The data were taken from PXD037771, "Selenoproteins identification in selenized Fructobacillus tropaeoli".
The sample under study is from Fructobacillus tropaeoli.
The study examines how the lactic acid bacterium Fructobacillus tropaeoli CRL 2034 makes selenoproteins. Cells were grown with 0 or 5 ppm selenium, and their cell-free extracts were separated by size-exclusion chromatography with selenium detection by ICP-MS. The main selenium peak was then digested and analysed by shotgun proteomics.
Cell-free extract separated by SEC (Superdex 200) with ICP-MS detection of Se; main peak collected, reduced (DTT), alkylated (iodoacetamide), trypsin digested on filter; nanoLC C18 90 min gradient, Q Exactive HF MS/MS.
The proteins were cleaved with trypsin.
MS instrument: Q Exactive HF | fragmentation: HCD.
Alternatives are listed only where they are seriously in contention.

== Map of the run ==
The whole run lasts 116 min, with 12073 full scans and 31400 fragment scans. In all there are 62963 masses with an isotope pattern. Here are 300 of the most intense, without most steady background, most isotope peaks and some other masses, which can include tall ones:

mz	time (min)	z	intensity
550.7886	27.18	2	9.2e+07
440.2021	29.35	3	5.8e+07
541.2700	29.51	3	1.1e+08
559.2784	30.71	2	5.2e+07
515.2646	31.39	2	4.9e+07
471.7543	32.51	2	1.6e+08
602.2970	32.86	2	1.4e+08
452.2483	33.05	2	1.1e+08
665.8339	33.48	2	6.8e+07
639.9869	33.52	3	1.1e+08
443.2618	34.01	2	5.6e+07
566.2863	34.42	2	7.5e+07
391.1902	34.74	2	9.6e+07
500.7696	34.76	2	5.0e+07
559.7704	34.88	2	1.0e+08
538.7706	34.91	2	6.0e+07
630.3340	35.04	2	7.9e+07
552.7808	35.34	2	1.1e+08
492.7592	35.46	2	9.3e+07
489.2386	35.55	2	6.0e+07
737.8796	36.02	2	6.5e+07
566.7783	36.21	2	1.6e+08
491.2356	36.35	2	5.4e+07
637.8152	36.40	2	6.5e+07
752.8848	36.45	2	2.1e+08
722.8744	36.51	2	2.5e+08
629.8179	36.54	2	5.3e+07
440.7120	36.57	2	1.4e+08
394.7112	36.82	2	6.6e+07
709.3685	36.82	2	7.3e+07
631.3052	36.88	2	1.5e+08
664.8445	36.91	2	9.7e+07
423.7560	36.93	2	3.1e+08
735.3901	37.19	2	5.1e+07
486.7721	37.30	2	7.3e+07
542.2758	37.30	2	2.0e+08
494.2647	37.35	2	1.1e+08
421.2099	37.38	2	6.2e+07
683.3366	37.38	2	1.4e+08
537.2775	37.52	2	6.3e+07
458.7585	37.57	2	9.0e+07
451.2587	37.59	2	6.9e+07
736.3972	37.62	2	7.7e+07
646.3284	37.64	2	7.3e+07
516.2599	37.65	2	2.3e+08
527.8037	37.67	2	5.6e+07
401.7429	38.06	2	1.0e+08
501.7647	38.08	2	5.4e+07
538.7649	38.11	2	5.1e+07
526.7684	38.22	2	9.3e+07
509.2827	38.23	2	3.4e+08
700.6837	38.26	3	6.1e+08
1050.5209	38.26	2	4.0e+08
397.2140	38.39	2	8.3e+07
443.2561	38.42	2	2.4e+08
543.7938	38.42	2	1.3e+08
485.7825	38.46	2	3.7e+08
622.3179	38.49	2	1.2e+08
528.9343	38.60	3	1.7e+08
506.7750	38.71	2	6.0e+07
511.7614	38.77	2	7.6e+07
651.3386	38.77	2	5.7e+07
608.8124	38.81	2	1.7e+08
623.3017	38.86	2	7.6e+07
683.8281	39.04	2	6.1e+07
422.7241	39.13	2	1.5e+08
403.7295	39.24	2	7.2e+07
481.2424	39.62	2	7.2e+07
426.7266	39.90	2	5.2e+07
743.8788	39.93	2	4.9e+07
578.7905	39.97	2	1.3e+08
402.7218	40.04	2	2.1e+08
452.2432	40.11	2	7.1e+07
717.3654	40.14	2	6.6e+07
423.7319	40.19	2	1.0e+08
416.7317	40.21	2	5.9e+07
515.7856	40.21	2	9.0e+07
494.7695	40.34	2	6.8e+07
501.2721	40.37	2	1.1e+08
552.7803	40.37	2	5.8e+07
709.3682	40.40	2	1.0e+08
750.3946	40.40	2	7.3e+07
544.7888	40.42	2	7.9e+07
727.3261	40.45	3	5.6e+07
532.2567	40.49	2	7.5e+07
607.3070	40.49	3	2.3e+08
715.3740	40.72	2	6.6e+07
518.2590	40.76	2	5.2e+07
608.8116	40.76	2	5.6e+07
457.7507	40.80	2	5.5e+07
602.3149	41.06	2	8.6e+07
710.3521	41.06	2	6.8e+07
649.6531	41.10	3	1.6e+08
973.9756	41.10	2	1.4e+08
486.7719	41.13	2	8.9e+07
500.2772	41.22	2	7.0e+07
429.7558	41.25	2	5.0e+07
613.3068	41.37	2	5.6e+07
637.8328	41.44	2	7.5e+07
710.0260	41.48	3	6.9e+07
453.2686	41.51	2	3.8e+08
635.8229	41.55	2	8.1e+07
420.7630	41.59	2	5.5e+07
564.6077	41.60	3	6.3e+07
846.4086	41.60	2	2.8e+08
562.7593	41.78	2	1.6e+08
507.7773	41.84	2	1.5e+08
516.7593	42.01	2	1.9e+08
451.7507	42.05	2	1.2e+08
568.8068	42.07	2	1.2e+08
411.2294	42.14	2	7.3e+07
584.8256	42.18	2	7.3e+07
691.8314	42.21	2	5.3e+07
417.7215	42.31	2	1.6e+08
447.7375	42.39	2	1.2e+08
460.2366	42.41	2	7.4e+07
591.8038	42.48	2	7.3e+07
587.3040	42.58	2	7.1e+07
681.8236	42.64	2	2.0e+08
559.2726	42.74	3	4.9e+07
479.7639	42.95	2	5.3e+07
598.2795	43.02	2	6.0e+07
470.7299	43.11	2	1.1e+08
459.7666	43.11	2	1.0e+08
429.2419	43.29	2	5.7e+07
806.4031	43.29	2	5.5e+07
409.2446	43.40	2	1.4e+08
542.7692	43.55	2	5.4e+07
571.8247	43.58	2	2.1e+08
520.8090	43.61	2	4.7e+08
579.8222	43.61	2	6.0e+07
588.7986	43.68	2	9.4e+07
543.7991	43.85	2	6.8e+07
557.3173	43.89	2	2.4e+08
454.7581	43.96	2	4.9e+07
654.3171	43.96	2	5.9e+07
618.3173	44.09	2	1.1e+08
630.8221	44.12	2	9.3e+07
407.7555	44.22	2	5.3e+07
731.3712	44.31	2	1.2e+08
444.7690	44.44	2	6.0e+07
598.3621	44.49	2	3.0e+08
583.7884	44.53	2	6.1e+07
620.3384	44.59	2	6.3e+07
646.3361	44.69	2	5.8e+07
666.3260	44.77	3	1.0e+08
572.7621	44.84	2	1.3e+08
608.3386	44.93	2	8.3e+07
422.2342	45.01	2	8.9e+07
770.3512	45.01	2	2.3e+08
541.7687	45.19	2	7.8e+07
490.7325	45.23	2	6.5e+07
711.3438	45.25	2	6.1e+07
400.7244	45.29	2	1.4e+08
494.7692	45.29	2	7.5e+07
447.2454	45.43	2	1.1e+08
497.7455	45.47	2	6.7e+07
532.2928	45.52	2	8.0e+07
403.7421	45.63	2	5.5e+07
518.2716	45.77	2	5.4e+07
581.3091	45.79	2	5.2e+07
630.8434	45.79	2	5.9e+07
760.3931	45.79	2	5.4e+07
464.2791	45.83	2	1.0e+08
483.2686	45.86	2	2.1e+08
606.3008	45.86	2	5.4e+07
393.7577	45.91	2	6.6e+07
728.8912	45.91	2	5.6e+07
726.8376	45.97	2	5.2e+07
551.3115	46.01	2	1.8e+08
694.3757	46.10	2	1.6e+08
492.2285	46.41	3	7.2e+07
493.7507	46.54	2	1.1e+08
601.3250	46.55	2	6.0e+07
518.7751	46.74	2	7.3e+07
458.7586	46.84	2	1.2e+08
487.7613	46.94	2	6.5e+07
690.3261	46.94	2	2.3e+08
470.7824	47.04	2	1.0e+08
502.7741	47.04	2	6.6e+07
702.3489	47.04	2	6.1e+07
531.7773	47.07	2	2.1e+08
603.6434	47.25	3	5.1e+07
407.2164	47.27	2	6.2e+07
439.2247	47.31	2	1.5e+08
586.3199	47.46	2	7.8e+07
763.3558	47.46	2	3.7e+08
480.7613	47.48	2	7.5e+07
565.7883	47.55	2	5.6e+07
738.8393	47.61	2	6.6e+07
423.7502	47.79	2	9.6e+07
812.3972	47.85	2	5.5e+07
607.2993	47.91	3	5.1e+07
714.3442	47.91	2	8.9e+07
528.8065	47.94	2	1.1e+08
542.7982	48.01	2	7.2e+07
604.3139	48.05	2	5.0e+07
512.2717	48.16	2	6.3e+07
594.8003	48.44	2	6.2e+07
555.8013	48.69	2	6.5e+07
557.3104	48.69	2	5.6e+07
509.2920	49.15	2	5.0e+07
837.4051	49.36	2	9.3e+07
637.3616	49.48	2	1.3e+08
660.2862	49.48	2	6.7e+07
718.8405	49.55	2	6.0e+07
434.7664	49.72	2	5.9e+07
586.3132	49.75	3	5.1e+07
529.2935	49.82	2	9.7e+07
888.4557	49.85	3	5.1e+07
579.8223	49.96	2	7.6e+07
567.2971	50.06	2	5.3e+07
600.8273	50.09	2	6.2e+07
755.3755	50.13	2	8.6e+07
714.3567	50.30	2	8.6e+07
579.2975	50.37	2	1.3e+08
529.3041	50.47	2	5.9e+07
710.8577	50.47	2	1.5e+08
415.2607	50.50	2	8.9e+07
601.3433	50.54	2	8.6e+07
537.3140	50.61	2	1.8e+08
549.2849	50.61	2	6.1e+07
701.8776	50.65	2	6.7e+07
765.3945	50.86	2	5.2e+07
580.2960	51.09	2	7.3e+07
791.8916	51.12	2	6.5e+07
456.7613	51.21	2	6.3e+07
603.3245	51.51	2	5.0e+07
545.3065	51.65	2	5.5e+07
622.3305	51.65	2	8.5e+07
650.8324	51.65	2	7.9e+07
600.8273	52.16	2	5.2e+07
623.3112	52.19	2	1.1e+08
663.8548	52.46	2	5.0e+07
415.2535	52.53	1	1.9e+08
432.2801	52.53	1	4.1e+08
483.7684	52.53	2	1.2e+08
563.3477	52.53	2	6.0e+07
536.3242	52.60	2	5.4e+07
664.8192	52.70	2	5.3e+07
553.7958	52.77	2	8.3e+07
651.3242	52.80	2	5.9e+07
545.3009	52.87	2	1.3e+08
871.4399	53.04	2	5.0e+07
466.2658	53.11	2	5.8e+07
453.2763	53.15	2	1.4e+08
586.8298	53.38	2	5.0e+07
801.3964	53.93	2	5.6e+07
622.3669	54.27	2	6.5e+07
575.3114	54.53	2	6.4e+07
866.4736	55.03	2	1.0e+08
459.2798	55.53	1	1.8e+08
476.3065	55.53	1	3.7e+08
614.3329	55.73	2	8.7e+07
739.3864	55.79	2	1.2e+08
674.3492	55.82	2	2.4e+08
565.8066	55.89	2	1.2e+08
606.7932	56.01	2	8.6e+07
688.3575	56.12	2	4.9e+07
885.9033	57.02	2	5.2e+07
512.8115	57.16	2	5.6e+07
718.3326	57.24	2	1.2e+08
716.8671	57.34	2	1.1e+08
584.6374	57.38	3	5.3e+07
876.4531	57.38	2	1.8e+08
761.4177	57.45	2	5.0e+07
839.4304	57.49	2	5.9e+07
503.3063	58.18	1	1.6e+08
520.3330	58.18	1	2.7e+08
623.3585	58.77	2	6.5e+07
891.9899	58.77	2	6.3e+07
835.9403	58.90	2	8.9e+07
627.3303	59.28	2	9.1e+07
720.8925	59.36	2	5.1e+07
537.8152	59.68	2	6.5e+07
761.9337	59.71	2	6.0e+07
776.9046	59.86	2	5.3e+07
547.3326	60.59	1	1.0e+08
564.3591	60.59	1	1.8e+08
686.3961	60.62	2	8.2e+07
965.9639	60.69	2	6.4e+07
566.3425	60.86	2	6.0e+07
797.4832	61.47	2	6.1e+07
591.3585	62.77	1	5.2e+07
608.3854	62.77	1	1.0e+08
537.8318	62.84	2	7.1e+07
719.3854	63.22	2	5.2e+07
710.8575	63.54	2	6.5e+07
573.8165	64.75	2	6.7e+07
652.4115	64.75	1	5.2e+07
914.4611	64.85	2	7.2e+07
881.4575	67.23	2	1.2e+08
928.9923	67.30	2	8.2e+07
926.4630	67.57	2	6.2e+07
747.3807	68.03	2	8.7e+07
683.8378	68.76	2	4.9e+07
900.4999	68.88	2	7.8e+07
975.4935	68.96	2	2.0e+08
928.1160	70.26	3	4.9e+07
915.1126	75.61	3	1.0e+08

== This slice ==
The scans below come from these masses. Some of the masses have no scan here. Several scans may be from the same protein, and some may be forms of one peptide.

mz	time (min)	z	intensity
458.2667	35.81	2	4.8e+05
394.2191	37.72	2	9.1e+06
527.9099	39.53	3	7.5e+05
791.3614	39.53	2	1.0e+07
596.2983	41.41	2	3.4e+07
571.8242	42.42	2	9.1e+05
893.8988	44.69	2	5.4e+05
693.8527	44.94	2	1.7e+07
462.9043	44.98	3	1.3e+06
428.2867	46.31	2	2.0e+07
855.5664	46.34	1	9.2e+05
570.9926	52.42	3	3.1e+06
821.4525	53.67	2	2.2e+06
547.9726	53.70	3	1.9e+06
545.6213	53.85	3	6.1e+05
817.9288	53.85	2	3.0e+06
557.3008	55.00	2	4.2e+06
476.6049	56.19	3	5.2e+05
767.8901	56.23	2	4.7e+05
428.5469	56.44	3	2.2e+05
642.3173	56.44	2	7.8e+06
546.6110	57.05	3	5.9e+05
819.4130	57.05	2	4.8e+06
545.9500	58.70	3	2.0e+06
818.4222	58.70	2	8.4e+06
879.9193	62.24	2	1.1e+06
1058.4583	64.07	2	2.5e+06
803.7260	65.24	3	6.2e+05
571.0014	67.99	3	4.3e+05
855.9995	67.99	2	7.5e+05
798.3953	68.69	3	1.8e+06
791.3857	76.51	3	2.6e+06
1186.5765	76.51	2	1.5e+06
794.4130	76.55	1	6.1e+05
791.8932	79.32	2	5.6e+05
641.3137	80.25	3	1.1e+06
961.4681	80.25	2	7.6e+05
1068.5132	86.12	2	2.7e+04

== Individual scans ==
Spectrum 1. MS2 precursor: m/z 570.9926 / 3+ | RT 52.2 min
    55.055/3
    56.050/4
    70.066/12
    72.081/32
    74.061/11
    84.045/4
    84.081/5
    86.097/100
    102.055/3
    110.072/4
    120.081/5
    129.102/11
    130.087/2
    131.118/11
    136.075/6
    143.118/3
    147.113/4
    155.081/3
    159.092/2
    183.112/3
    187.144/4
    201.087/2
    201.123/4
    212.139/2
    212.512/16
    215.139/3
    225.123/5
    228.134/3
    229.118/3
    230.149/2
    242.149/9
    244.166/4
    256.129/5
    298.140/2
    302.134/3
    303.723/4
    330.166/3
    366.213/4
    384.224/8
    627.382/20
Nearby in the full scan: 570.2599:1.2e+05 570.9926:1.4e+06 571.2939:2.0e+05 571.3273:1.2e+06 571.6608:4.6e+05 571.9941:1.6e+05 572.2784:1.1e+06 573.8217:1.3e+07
Ranked matches: none found

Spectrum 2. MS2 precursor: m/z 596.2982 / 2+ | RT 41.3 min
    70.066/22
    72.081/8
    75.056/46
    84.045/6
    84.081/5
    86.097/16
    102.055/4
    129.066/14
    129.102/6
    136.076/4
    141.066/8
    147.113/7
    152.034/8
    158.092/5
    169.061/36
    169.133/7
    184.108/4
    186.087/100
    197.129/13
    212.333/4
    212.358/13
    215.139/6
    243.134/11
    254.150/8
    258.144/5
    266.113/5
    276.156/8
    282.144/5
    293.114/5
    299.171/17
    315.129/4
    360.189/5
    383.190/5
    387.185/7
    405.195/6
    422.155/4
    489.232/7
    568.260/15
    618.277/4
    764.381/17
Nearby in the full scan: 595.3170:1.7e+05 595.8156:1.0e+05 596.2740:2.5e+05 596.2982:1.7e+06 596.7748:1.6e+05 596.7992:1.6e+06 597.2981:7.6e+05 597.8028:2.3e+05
Ranked matches:
- GQLEPVYEEK (prob. 0.99)
Matched peaks: 147.113 = y1 | 276.156 = y2 | 405.195 = y3 | 568.260 = y4 | 764.381 = y6 | 186.087 = b2 | 299.171 = b3 | 129.102 = y1-H2O | 258.144 = y2-H2O | 387.185 = y3-H2O | 169.061 = b2-NH3 | 282.144 = b3-NH3 | 158.092 = a2 | 169.133 = internal PV-CO | 197.129 = internal PV | 215.139 = internal LE-CO | 243.134 = internal LE | 293.114 = internal YE | 360.189 = internal PVY | 422.155 = internal YEE | 489.232 = internal EPVY | 618.277 = internal PVYEE | 70.066 = imm(P) | 72.081 = imm(V) | 84.045 = imm(E-H2O) | 84.081 = imm(K-NH3) | 86.097 = imm(L/I) | 102.055 = imm(E) | 136.076 = imm(Y)

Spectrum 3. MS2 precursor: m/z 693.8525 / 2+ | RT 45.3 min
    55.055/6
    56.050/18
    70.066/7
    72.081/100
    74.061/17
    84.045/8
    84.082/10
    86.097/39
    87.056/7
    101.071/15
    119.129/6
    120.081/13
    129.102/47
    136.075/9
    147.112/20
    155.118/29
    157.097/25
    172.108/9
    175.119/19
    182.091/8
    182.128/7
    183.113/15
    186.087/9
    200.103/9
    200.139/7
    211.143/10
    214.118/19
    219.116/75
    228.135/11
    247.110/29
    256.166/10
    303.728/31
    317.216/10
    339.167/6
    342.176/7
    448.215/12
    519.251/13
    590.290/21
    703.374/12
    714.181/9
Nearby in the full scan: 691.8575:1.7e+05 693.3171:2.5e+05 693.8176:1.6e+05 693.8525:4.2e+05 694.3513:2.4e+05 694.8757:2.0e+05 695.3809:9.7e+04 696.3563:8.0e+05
Ranked matches:
- GVVNANEIAAASN[+0.9840]R (prob. 0.95)
Matched peaks: 175.119 = y1 | 448.215 = y4 | 519.251 = y5 | 590.290 = y6 | 703.374 = y7 | 157.097 = b2 | 256.166 = b3 | 129.102 = a2 | 186.087 = internal NA | 214.118 = internal VN | 72.081 = imm(V) | 84.045 = imm(E-H2O) | 86.097 = imm(L/I) | 87.056 = imm(N)

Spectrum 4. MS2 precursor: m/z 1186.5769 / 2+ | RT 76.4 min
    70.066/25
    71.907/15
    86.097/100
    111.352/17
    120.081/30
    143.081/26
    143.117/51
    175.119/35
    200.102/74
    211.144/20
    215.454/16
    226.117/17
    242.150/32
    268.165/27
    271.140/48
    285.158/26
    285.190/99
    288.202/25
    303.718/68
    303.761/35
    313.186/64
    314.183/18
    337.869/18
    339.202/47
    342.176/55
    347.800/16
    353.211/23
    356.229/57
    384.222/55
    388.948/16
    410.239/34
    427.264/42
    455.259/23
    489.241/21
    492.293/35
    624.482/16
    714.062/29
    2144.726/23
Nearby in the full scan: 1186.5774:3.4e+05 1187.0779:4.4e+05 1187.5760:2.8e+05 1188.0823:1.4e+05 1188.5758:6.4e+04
Ranked matches:
- AAGIAAFDTVFTNLDDEEGFIR (prob. 0.90)
Matched peaks: 175.119 = y1 | 288.202 = y2 | 492.293 = y4 | 143.081 = b2 | 200.102 = b3 | 313.186 = b4 | 384.222 = b5 | 455.259 = b6 | 285.190 = a4 | 356.229 = a5 | 427.264 = a6 | 242.150 = internal AGI | 86.097 = imm(L/I) | 120.081 = imm(F)

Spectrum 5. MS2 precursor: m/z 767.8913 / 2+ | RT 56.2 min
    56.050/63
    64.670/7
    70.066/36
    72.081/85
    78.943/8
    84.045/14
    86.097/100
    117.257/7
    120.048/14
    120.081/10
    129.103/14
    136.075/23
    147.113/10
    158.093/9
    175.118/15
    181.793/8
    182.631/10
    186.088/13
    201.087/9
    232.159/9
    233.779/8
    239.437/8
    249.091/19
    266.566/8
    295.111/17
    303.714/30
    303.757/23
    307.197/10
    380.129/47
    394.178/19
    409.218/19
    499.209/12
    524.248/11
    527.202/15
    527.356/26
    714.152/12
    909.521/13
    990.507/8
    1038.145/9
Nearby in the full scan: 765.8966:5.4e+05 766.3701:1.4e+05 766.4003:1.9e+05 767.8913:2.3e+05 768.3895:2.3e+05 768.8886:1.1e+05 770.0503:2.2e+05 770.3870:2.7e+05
Ranked matches:
- TM[+15.9949]MFVPGNNPGLIK (prob. 0.80)
- TMM[+15.9949]FVPGNNPGLIK (prob. 0.10)
Matched peaks (first sequence): 147.113 = y1 | 527.356 = y5 | 909.521 = y9 | 249.091 = b2 | 380.129 = b3 | 527.202 = b4 | 129.103 = y1-H2O | 499.209 = a4 | 70.066 = imm(P) | 72.081 = imm(V) | 86.097 = imm(L/I) | 120.081 = imm(F)

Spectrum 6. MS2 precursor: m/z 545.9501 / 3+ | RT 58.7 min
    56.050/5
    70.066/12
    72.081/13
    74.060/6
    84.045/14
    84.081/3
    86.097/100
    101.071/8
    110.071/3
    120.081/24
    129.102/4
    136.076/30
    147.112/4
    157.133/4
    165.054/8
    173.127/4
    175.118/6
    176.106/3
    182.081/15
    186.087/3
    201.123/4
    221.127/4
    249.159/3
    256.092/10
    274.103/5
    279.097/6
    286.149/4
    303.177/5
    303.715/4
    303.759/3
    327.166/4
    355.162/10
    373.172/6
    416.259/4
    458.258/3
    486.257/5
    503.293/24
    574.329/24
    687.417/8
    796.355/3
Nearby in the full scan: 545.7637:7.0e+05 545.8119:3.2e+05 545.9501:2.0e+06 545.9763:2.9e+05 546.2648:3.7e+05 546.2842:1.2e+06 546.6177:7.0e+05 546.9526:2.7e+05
Ranked matches:
- N[+0.9840]GTVIYDGQLASLQR (prob. 0.98)
Matched peaks: 175.118 = y1 | 303.177 = y2 | 416.259 = y3 | 503.293 = y4 | 574.329 = y5 | 687.417 = y6 | 274.103 = b3 | 373.172 = b4 | 486.257 = b5 | 286.149 = y2-NH3 | 256.092 = b3-H2O | 355.162 = b4-H2O | 458.258 = a5 | 173.127 = internal TV-CO | 186.087 = internal GQ | 201.123 = internal TV | 279.097 = internal YD | 72.081 = imm(V) | 74.060 = imm(T) | 84.045 = imm(Q-NH3) | 86.097 = imm(L/I) | 101.071 = imm(Q) | 136.076 = imm(Y)

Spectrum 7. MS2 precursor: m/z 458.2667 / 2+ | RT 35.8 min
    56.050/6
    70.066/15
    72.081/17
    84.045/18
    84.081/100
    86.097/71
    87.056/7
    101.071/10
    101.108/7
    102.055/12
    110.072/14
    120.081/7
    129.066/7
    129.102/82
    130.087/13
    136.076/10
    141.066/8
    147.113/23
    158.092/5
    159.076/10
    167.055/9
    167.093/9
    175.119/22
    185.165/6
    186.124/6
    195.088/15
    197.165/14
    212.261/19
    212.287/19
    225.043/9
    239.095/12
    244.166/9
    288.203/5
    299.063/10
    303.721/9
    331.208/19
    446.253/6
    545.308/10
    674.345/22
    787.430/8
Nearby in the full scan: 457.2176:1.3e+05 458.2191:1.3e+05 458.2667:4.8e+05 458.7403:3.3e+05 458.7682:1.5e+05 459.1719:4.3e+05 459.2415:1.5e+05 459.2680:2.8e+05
Ranked matches:
- KIEVDGVR (prob. 0.99)
Matched peaks: 175.119 = y1 | 331.208 = y3 | 545.308 = y5 | 674.345 = y6 | 787.430 = y7 | 158.092 = y1-NH3 | 101.108 = a1 | 72.081 = imm(V) | 84.045 = imm(E-H2O) | 84.081 = imm(K-NH3) | 86.097 = imm(L/I) | 102.055 = imm(E)

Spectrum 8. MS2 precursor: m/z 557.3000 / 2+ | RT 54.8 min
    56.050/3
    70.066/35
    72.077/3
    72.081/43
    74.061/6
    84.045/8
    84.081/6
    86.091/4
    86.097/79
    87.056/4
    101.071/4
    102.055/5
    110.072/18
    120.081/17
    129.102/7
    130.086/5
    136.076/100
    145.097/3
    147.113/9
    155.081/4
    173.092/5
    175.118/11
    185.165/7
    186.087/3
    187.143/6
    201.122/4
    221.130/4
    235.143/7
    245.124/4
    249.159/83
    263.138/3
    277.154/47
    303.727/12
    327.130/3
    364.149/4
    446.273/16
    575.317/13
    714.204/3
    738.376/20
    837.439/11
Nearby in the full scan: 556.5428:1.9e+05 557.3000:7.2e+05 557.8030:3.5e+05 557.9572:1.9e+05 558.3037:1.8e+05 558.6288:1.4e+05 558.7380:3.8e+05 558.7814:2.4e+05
Ranked matches:
- YLVYEALSR (prob. 0.99)
Matched peaks: 175.118 = y1 | 446.273 = y4 | 575.317 = y5 | 738.376 = y6 | 837.439 = y7 | 277.154 = b2 | 245.124 = y2-NH3 | 249.159 = a2 | 201.122 = internal LS | 235.143 = internal VY-CO | 263.138 = internal VY | 364.149 = internal YEA | 72.081 = imm(V) | 84.045 = imm(E-H2O) | 86.097 = imm(L/I) | 102.055 = imm(E) | 136.076 = imm(Y)

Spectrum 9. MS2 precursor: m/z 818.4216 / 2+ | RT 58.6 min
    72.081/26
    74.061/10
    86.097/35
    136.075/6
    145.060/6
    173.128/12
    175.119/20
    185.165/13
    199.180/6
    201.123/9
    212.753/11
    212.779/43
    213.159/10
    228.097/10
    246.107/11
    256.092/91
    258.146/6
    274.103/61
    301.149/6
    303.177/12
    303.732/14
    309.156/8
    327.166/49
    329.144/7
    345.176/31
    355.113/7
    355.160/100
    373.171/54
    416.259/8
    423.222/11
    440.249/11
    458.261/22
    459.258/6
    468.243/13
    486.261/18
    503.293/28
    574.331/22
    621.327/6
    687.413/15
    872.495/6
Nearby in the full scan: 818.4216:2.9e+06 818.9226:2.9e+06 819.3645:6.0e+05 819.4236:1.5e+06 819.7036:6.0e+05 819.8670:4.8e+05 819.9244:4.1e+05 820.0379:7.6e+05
Same neutral mass as scan 6, in a different charge state and at about the same time. Recurring here: scan 6's b3, b4, y1, y2, y3, y4, y5 and y6.
Ranked matches:
- N[+0.9840]GTVIYDGQLASLQR (prob. 0.99)
Matched peaks: 175.119 = y1 | 303.177 = y2 | 416.259 = y3 | 503.293 = y4 | 574.331 = y5 | 687.413 = y6 | 872.495 = y8 | 274.103 = b3 | 373.171 = b4 | 256.092 = b3-H2O | 355.160 = b4-H2O | 468.243 = b5-H2O | 145.060 = a2 | 246.107 = a3 | 345.176 = a4 | 173.128 = internal TV-CO | 185.165 = internal VI-CO | 201.123 = internal TV | 213.159 = internal VI | 258.146 = internal GTV | 72.081 = imm(V) | 74.061 = imm(T) | 86.097 = imm(L/I) | 136.075 = imm(Y)

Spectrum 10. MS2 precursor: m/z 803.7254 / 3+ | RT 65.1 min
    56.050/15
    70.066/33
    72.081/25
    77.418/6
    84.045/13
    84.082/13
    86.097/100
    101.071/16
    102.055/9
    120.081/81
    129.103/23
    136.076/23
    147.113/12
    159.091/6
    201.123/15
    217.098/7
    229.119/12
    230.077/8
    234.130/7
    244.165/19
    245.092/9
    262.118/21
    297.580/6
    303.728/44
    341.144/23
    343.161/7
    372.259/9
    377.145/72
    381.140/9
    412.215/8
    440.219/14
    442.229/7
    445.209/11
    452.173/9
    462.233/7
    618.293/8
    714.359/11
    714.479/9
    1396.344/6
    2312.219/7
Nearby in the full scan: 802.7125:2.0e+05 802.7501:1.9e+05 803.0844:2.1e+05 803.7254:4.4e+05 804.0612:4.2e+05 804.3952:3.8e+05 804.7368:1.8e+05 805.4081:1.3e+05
Ranked matches:
- FNDIQPGDAVEAYIM[+15.9949]EEVKPK (prob. 0.90)
Matched peaks: 147.113 = y1 | 244.165 = y2 | 372.259 = y3 | 262.118 = b2 | 377.145 = b3 | 618.293 = b5 | 129.103 = y1-H2O | 245.092 = b2-NH3 | 201.123 = internal DI-CO | 229.119 = internal DI | 230.077 = internal ND | 341.144 = internal PGDA | 343.161 = internal NDI | 70.066 = imm(P) | 72.081 = imm(V) | 84.045 = imm(E-H2O) | 84.082 = imm(K-NH3) | 86.097 = imm(L/I) | 101.071 = imm(Q) | 102.055 = imm(E) | 120.081 = imm(F) | 136.076 = imm(Y)

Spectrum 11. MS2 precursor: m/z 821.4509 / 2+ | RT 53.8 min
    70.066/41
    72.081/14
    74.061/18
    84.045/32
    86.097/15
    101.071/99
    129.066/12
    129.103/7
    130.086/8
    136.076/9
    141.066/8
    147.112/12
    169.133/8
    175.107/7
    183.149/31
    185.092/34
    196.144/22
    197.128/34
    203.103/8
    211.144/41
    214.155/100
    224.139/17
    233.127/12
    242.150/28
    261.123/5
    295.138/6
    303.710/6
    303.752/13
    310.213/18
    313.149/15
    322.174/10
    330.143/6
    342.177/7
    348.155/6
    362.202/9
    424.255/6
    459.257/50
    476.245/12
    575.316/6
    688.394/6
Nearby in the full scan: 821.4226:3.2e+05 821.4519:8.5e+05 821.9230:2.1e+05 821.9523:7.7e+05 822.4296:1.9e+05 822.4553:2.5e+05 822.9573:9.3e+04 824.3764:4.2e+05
Ranked matches:
- QIPLVNQVYQPSQK (prob. 0.90)
Matched peaks: 147.112 = y1 | 362.202 = y3 | 459.257 = y4 | 242.150 = b2 | 129.103 = y1-H2O | 130.086 = y1-NH3 | 224.139 = b2-H2O | 322.174 = b3-NH3 | 101.071 = a1 | 214.155 = a2 | 183.149 = internal IP-CO | 185.092 = internal PS | 211.144 = internal IP | 295.138 = internal QPS-H2O | 310.213 = internal PLV | 313.149 = internal QPS | 342.177 = internal VNQ | 424.255 = internal PLVN | 70.066 = imm(P) | 72.081 = imm(V) | 84.045 = imm(Q-NH3) | 86.097 = imm(L/I) | 136.076 = imm(Y)

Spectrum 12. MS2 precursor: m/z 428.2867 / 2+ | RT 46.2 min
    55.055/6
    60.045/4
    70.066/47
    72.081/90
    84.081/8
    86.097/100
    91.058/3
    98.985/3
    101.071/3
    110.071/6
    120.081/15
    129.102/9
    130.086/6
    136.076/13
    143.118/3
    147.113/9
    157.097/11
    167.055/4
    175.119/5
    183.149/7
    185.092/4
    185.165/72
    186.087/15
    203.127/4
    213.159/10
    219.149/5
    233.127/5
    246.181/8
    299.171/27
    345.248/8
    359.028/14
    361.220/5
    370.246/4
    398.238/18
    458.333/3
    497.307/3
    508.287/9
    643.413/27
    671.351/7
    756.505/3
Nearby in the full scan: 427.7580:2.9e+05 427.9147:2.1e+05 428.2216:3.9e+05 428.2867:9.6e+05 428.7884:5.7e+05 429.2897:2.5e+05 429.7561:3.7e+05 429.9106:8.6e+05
Ranked matches:
- VIGQIVVK (prob. 0.99)
Matched peaks: 147.113 = y1 | 246.181 = y2 | 345.248 = y3 | 458.333 = y4 | 643.413 = y6 | 213.159 = b2 | 398.238 = b4 | 129.102 = y1-H2O | 130.086 = y1-NH3 | 185.165 = a2 | 370.246 = a4 | 186.087 = internal GQ | 299.171 = internal IGQ | 72.081 = imm(V) | 84.081 = imm(K-NH3) | 86.097 = imm(L/I) | 101.071 = imm(Q)

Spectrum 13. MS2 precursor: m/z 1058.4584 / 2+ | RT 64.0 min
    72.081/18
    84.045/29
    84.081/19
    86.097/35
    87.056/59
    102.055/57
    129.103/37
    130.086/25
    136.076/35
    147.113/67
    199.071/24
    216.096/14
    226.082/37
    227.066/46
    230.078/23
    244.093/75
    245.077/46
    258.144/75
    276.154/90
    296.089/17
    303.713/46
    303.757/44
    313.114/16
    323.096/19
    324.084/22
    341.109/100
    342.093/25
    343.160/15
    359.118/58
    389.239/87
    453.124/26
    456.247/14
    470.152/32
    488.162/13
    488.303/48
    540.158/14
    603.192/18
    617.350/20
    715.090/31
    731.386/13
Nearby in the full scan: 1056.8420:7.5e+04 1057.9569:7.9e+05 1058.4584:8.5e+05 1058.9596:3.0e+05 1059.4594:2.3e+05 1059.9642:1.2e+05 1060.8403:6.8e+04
Ranked matches: unassigned

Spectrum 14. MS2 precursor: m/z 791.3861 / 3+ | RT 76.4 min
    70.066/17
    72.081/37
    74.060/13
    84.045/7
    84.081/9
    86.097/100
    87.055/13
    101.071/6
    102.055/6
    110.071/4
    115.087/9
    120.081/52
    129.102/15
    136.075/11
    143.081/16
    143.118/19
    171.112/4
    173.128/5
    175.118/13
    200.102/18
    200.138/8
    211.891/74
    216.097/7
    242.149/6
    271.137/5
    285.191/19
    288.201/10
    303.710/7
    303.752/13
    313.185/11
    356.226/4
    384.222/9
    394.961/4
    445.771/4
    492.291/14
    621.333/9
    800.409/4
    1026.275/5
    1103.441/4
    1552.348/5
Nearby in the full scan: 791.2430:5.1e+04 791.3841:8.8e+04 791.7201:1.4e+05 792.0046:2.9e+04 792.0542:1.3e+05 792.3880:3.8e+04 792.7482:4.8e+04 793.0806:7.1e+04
Same neutral mass as scan 4, at another charge and at about the same time. Recurring here: scan 4's b2, b3, b4, b5, y1, y2 and y4.
Ranked matches:
- AAGIAAFDTVFTNLDDEEGFIR (prob. 0.90)
Matched peaks: 175.118 = y1 | 288.201 = y2 | 492.291 = y4 | 621.333 = y5 | 143.081 = b2 | 200.102 = b3 | 313.185 = b4 | 384.222 = b5 | 115.087 = a2 | 285.191 = a4 | 356.226 = a5 | 143.118 = internal GI-CO | 171.112 = internal GI | 216.097 = internal TN | 242.149 = internal AGI | 72.081 = imm(V) | 74.060 = imm(T) | 84.045 = imm(E-H2O) | 86.097 = imm(L/I) | 87.055 = imm(N) | 102.055 = imm(E) | 120.081 = imm(F)

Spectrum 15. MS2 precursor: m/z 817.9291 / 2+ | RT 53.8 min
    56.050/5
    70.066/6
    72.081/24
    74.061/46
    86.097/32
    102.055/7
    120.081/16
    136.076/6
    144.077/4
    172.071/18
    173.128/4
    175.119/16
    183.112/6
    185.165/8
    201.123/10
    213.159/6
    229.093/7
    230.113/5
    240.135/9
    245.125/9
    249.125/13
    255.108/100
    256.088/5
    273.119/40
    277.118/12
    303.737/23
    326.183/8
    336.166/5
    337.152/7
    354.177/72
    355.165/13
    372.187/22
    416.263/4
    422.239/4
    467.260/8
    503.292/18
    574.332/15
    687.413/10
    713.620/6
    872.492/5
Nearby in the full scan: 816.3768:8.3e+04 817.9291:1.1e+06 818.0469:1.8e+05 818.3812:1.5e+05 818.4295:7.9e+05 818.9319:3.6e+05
Relative to scan 6, this peptide measures about 0.98 Da lighter. Shared peaks include that scan's y1, y3, y4, y5 and y6. Shifted by that mass: that scan's b3 to 273.119, b4 to 372.187.
Ranked matches:
- NGTVIYDGQLASLQR (prob. 0.99)
Matched peaks: 175.119 = y1 | 416.263 = y3 | 503.292 = y4 | 574.332 = y5 | 687.413 = y6 | 872.492 = y8 | 172.071 = b2 | 273.119 = b3 | 372.187 = b4 | 255.108 = b3-H2O | 256.088 = b3-NH3 | 354.177 = b4-H2O | 355.165 = b4-NH3 | 467.260 = b5-H2O | 144.077 = a2 | 245.125 = a3 | 173.128 = internal TV-CO | 183.112 = internal TV-H2O | 185.165 = internal VI-CO | 201.123 = internal TV | 213.159 = internal VI | 72.081 = imm(V) | 74.061 = imm(T) | 86.097 = imm(L/I) | 136.076 = imm(Y)

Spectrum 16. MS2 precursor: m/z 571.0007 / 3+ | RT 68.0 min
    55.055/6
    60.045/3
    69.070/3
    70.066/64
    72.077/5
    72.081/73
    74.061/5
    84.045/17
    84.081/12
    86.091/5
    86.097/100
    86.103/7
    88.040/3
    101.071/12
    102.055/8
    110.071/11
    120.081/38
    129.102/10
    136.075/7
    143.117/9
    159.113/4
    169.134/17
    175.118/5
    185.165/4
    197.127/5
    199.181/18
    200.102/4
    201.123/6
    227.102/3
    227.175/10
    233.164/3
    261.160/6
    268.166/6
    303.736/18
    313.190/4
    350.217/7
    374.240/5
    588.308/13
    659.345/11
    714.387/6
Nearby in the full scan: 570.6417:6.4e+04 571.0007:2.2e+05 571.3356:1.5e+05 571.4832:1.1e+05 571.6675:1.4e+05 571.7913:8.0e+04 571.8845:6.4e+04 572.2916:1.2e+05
Ranked matches:
- ILFLAQPVAVAGENLR (prob. 0.90)
Matched peaks: 175.118 = y1 | 588.308 = y5 | 659.345 = y6 | 227.175 = b2 | 374.240 = b3 | 199.181 = a2 | 169.134 = internal PV-CO | 197.127 = internal PV | 200.102 = internal AQ | 233.164 = internal LF-CO | 261.160 = internal LF | 268.166 = internal PVA | 70.066 = imm(P) | 72.081 = imm(V) | 84.045 = imm(E-H2O) | 86.097 = imm(L/I) | 101.071 = imm(Q) | 102.055 = imm(E) | 120.081 = imm(F)

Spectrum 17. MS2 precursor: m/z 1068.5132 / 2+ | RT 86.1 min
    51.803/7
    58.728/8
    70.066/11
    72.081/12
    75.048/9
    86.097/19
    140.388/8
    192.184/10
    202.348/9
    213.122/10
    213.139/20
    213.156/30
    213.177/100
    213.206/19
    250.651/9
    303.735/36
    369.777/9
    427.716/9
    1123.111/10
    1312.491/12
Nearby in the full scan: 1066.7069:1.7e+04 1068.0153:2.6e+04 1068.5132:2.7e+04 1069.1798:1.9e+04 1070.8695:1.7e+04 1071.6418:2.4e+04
Ranked matches: unidentified

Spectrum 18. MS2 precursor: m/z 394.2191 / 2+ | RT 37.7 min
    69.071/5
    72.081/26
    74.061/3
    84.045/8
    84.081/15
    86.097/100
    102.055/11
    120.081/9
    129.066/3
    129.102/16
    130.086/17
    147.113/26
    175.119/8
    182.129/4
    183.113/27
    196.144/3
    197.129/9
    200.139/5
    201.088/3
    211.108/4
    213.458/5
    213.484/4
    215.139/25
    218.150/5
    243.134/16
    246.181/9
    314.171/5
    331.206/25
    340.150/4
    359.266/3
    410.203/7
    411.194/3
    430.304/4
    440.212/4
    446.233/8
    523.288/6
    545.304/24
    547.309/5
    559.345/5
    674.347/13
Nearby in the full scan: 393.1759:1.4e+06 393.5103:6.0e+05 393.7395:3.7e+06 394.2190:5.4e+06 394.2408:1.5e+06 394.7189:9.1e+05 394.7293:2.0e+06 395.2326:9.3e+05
Relative to scan 7, the neutral mass is about 128.10 Da lighter. Shared peaks include scan 7's y1, y3, y5 and y6.
Ranked matches:
- IEVDGVR (prob. 0.95)
Matched peaks: 175.119 = y1 | 331.206 = y3 | 446.233 = y4 | 545.304 = y5 | 674.347 = y6 | 243.134 = b2 | 215.139 = a2 | 72.081 = imm(V) | 84.045 = imm(E-H2O) | 86.097 = imm(L/I) | 102.055 = imm(E)

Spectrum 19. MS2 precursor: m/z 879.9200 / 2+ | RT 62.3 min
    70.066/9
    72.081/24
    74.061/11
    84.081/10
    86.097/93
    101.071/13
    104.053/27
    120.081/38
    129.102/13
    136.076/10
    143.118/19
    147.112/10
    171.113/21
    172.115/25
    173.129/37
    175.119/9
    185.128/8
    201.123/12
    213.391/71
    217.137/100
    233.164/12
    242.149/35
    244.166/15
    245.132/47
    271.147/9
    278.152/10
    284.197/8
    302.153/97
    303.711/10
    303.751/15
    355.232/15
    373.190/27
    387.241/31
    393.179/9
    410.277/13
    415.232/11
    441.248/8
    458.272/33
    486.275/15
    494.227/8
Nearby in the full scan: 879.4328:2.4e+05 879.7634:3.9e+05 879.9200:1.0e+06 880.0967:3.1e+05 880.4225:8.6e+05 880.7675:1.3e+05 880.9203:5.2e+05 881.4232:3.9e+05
Ranked matches:
- MIGIALSAEDYTTDMK (prob. 0.99)
Matched peaks: 147.112 = y1 | 278.152 = y2 | 393.179 = y3 | 494.227 = y4 | 245.132 = b2 | 302.153 = b3 | 415.232 = b4 | 486.275 = b5 | 129.102 = y1-H2O | 217.137 = a2 | 387.241 = a4 | 143.118 = internal IG-CO | 171.113 = internal IG | 173.129 = internal LS-CO | 185.128 = internal IA | 201.123 = internal LS | 242.149 = internal GIA | 284.197 = internal IGI | 355.232 = internal IGIA | 74.061 = imm(T) | 84.081 = imm(K-NH3) | 86.097 = imm(L/I) | 104.053 = imm(M) | 136.076 = imm(Y)

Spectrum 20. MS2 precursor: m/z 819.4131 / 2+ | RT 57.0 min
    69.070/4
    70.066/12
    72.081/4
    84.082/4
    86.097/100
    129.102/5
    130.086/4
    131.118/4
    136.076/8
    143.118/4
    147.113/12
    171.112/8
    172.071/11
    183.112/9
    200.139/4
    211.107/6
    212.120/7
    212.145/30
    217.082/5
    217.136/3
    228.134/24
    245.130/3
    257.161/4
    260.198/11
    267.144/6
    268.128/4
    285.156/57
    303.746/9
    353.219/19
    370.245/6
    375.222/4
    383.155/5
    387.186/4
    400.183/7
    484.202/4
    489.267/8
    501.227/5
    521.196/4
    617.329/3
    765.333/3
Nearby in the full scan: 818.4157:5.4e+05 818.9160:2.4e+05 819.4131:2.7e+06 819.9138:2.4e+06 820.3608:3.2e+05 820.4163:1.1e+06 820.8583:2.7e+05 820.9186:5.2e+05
Ranked matches:
- INGLDTPFYQNDIK (prob. 0.99)
Matched peaks: 147.113 = y1 | 260.198 = y2 | 375.222 = y3 | 489.267 = y4 | 617.329 = y5 | 228.134 = b2 | 285.156 = b3 | 129.102 = y1-H2O | 130.086 = y1-NH3 | 211.107 = b2-NH3 | 267.144 = b3-H2O | 268.128 = b3-NH3 | 200.139 = a2 | 257.161 = a3 | 143.118 = internal GL-CO | 171.112 = internal GL | 172.071 = internal NG | 217.082 = internal DT | 217.136 = internal PF-CO | 245.130 = internal PF | 387.186 = internal GLDT | 400.183 = internal NGLD | 521.196 = internal YQND | 70.066 = imm(P) | 84.082 = imm(K-NH3) | 86.097 = imm(L/I) | 136.076 = imm(Y)

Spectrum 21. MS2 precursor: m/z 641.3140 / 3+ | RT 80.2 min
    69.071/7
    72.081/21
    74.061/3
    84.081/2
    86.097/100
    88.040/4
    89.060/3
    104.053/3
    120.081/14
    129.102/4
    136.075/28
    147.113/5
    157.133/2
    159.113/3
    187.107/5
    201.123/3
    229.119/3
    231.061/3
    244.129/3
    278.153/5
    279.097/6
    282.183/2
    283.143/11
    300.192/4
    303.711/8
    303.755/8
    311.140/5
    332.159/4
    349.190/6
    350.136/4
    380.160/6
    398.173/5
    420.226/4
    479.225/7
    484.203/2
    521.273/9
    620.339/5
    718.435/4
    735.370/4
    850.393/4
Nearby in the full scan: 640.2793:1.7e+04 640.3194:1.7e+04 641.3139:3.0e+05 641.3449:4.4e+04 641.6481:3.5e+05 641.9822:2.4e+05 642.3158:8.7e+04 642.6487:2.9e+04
Ranked matches:
- FYSVIYDAIDDVTAAMK (prob. 0.99)
Matched peaks: 147.113 = y1 | 74.061 = y1++ | 278.153 = y2 | 349.190 = y3 | 420.226 = y4 | 521.273 = y5 | 620.339 = y6 | 735.370 = y7 | 850.393 = y8 | 311.140 = b2 | 398.173 = b3 | 129.102 = y1-H2O | 332.159 = y3-NH3 | 380.160 = b3-H2O | 479.225 = b4-H2O | 283.143 = a2 | 159.113 = internal SV-CO | 187.107 = internal SV | 201.123 = internal VT | 229.119 = internal ID | 231.061 = internal DD | 244.129 = internal TAA | 279.097 = internal YD | 282.183 = internal SVI-H2O | 300.192 = internal SVI | 350.136 = internal YDA | 72.081 = imm(V) | 84.081 = imm(K-NH3) | 86.097 = imm(L/I) | 88.040 = imm(D) | 104.053 = imm(M) | 120.081 = imm(F) | 136.075 = imm(Y)

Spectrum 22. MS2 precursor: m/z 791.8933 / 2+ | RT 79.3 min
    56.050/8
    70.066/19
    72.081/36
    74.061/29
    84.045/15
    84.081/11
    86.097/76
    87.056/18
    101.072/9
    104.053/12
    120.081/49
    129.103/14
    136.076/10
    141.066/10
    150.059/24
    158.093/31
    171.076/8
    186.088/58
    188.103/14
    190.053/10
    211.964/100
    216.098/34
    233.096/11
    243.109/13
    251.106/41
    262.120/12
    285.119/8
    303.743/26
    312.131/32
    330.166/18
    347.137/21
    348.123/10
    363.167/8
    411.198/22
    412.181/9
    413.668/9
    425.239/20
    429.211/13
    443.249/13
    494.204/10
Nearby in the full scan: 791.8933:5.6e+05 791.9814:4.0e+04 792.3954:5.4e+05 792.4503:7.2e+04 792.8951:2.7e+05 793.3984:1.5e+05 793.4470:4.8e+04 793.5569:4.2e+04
Ranked matches:
- NAGSVVTLDTLFNTM (prob. 0.85)
Matched peaks: 150.059 = y1 | 251.106 = y2 | 186.088 = b2 | 243.109 = b3 | 429.211 = b5 | 233.096 = y2-H2O | 347.137 = y3-H2O | 348.123 = y3-NH3 | 494.204 = y4-H2O | 312.131 = b4-H2O | 411.198 = b5-H2O | 412.181 = b5-NH3 | 87.056 = a1 | 158.093 = a2 | 188.103 = internal NT-CO | 216.098 = internal NT | 262.120 = internal FN | 330.166 = internal TLD | 363.167 = internal FNT | 443.249 = internal LDTL | 72.081 = imm(V) | 74.061 = imm(T) | 86.097 = imm(L/I) | 104.053 = imm(M) | 120.081 = imm(F)

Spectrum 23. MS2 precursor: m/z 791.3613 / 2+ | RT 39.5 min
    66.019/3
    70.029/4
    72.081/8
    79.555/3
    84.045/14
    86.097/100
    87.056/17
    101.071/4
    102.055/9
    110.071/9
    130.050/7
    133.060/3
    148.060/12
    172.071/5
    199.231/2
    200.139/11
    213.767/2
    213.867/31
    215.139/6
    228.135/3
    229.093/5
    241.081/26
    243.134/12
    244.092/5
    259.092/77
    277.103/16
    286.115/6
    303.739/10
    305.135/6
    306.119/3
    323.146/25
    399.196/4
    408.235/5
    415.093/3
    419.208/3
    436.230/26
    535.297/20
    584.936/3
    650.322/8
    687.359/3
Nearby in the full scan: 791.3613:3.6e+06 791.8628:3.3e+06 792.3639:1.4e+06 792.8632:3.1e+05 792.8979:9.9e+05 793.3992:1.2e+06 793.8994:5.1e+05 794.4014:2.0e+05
Ranked matches:
- ANHLVDQEGNNIEE (prob. 0.90)
Matched peaks: 148.060 = y1 | 277.103 = y2 | 323.146 = b3 | 436.230 = b4 | 535.297 = b5 | 650.322 = b6 | 130.050 = y1-H2O | 259.092 = y2-H2O | 305.135 = b3-H2O | 306.119 = b3-NH3 | 419.208 = b4-NH3 | 408.235 = a4 | 172.071 = internal GN | 200.139 = internal NI-CO | 215.139 = internal IE-CO | 228.135 = internal NI | 229.093 = internal NN | 243.134 = internal IE | 244.092 = internal DQ | 286.115 = internal GNN | 399.196 = internal GNNI | 72.081 = imm(V) | 84.045 = imm(E-H2O) | 86.097 = imm(L/I) | 87.056 = imm(N) | 101.071 = imm(Q) | 102.055 = imm(E) | 110.071 = imm(H)

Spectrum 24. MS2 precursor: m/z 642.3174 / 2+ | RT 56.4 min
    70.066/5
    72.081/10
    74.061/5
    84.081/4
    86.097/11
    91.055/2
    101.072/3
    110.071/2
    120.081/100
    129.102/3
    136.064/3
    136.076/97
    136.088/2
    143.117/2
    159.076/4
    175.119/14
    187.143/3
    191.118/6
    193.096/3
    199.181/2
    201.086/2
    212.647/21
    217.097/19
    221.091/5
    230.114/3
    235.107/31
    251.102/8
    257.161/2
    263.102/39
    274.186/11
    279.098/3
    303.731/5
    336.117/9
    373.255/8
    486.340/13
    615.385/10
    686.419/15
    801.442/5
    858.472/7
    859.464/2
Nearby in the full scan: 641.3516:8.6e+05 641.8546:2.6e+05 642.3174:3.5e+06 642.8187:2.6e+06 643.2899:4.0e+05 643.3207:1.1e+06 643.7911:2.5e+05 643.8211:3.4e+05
Ranked matches:
- FDYGDAELVVR (prob. 0.99)
Matched peaks: 175.119 = y1 | 274.186 = y2 | 373.255 = y3 | 486.340 = y4 | 615.385 = y5 | 686.419 = y6 | 801.442 = y7 | 858.472 = y8 | 263.102 = b2 | 257.161 = y2-NH3 | 235.107 = a2 | 193.096 = internal YG-CO | 201.086 = internal AE | 221.091 = internal YG | 251.102 = internal DY-CO | 279.098 = internal DY | 336.117 = internal DYG | 72.081 = imm(V) | 86.097 = imm(L/I) | 120.081 = imm(F) | 136.076 = imm(Y)

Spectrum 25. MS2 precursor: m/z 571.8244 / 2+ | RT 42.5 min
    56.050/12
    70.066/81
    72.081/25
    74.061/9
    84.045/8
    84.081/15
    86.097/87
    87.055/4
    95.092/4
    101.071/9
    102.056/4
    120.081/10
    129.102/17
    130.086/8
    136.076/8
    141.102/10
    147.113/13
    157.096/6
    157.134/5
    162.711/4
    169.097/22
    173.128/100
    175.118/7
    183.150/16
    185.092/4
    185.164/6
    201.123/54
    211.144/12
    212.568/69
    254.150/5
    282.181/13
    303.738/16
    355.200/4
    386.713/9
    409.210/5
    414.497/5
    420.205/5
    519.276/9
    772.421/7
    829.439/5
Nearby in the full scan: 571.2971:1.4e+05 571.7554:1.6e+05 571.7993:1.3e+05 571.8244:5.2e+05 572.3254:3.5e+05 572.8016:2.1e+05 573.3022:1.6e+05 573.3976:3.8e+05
Ranked matches:
- TVIGPGVTAEAK (prob. 0.90)
Matched peaks: 147.113 = y1 | 519.276 = y5 | 772.421 = y8 | 386.713 = y8++ | 829.439 = y9 | 201.123 = b2 | 129.102 = y1-H2O | 130.086 = y1-NH3 | 74.061 = a1 | 173.128 = a2 | 157.096 = internal GV | 254.150 = internal PGV | 70.066 = imm(P) | 72.081 = imm(V) | 84.045 = imm(E-H2O) | 84.081 = imm(K-NH3) | 86.097 = imm(L/I) | 102.056 = imm(E)

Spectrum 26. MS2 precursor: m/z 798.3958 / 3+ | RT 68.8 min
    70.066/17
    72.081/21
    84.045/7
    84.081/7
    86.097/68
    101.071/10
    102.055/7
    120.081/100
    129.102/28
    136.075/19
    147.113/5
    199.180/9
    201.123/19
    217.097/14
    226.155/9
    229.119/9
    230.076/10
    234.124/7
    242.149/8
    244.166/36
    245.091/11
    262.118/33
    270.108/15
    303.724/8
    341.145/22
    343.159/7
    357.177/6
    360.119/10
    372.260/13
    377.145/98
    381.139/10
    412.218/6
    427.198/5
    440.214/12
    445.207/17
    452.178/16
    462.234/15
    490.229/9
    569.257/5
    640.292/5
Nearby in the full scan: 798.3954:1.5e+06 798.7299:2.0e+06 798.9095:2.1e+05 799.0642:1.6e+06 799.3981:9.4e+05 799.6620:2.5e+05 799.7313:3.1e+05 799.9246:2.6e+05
Relative to scan 10, this peptide measures about 15.99 Da lighter. The peaks in common include scan 10's b2, b3, y1, y2 and y3.
Ranked matches:
- FNDIQPGDAVEAYIMEEVKPK (prob. 0.90)
Matched peaks: 147.113 = y1 | 244.166 = y2 | 372.260 = y3 | 262.118 = b2 | 377.145 = b3 | 490.229 = b4 | 129.102 = y1-H2O | 226.155 = y2-H2O | 245.091 = b2-NH3 | 360.119 = b3-NH3 | 234.124 = a2 | 462.234 = a4 | 201.123 = internal DI-CO | 229.119 = internal DI | 230.076 = internal ND | 242.149 = internal IQ | 270.108 = internal PGD | 341.145 = internal PGDA | 343.159 = internal NDI | 357.177 = internal DIQ | 440.214 = internal PGDAV | 569.257 = internal PGDAVE | 70.066 = imm(P) | 72.081 = imm(V) | 84.045 = imm(E-H2O) | 84.081 = imm(K-NH3) | 86.097 = imm(L/I) | 101.071 = imm(Q) | 102.055 = imm(E) | 120.081 = imm(F) | 136.075 = imm(Y)

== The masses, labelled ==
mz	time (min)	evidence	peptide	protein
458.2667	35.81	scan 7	KIEVDGVR	infB
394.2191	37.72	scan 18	IEVDGVR	infB
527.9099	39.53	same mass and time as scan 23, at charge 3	ANHLVDQEGNNIEE	Citrate lyase subunit beta (A0ABN9YPG2)
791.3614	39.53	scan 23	ANHLVDQEGNNIEE	Citrate lyase subunit beta (A0ABN9YPG2)
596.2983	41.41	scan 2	GQLEPVYEEK	infB
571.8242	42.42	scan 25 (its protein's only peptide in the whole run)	TVIGPGVTAEAK	FolC family protein (A0A3F3H0I0) (rests on one peptide)
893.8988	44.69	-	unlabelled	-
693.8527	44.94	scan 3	GVVNANEIAAASN[+0.9840]R	Citrate lyase subunit beta (A0ABN9YPG2)
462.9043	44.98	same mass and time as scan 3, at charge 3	GVVNANEIAAASN[+0.9840]R	Citrate lyase subunit beta (A0ABN9YPG2)
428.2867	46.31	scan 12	VIGQIVVK	infB
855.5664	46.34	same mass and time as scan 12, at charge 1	VIGQIVVK	infB
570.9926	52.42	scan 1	unlabelled	-
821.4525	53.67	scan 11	QIPLVNQVYQPSQK	Citrate lyase subunit beta (A0ABN9YPG2)
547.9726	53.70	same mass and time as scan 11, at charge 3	QIPLVNQVYQPSQK	Citrate lyase subunit beta (A0ABN9YPG2)
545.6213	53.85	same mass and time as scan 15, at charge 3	NGTVIYDGQLASLQR	infB
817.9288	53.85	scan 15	NGTVIYDGQLASLQR	infB
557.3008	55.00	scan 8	YLVYEALSR	Citrate lyase subunit beta (A0ABN9YPG2)
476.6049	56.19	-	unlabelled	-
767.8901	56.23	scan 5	TM[+15.9949]MFVPGNNPGLIK (site uncertain)	Citrate lyase subunit beta (A0ABN9YPG2)
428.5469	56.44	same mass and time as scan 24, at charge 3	FDYGDAELVVR	Citrate lyase subunit beta (A0ABN9YPG2)
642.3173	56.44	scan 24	FDYGDAELVVR	Citrate lyase subunit beta (A0ABN9YPG2)
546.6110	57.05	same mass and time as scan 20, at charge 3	INGLDTPFYQNDIK	Citrate lyase subunit beta (A0ABN9YPG2)
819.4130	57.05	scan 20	INGLDTPFYQNDIK	Citrate lyase subunit beta (A0ABN9YPG2)
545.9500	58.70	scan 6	N[+0.9840]GTVIYDGQLASLQR	infB
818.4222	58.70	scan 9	N[+0.9840]GTVIYDGQLASLQR	infB
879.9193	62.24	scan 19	MIGIALSAEDYTTDMK	Citrate lyase subunit beta (A0ABN9YPG2)
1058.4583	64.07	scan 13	unlabelled	-
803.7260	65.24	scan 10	FNDIQPGDAVEAYIM[+15.9949]EEVKPK	infB
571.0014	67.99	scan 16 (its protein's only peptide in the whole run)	ILFLAQPVAVAGENLR	DNA replication protein DnaC (DnaC) (A0ABM9MZ75) (rests on one peptide)
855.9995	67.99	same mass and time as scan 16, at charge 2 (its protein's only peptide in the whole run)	ILFLAQPVAVAGENLR	DNA replication protein DnaC (DnaC) (A0ABM9MZ75) (rests on one peptide)
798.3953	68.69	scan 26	FNDIQPGDAVEAYIMEEVKPK	infB
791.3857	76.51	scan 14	AAGIAAFDTVFTNLDDEEGFIR	a variant or close relative of Citrate lyase subunit beta (A0ABN9YPG2)
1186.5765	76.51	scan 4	AAGIAAFDTVFTNLDDEEGFIR	a variant or close relative of Citrate lyase subunit beta (A0ABN9YPG2)
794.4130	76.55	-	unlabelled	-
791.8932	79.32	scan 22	NAGSVVTLDTLFNTM	infB
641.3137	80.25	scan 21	FYSVIYDAIDDVTAAMK	infB
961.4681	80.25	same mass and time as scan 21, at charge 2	FYSVIYDAIDDVTAAMK	infB
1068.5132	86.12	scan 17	unlabelled	-

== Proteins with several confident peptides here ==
- Scans 2, 6, 7, 9, 10, 12, 15, 18, 21, 22 and 26: 8 peptides of Translation initiation factor IF-2 (infB, A0ABM9MM95). These scans cover residues 600-614, 643-650, 700-734, 766-780 and 801-821 of its 821 residues.
- Scans 3, 4, 5, 8, 11, 14, 19, 20, 23 and 24: 9 peptides of Citrate lyase subunit beta (R53137_KAKDMLNK_00190, A0ABN9YPG2) or of its close relatives.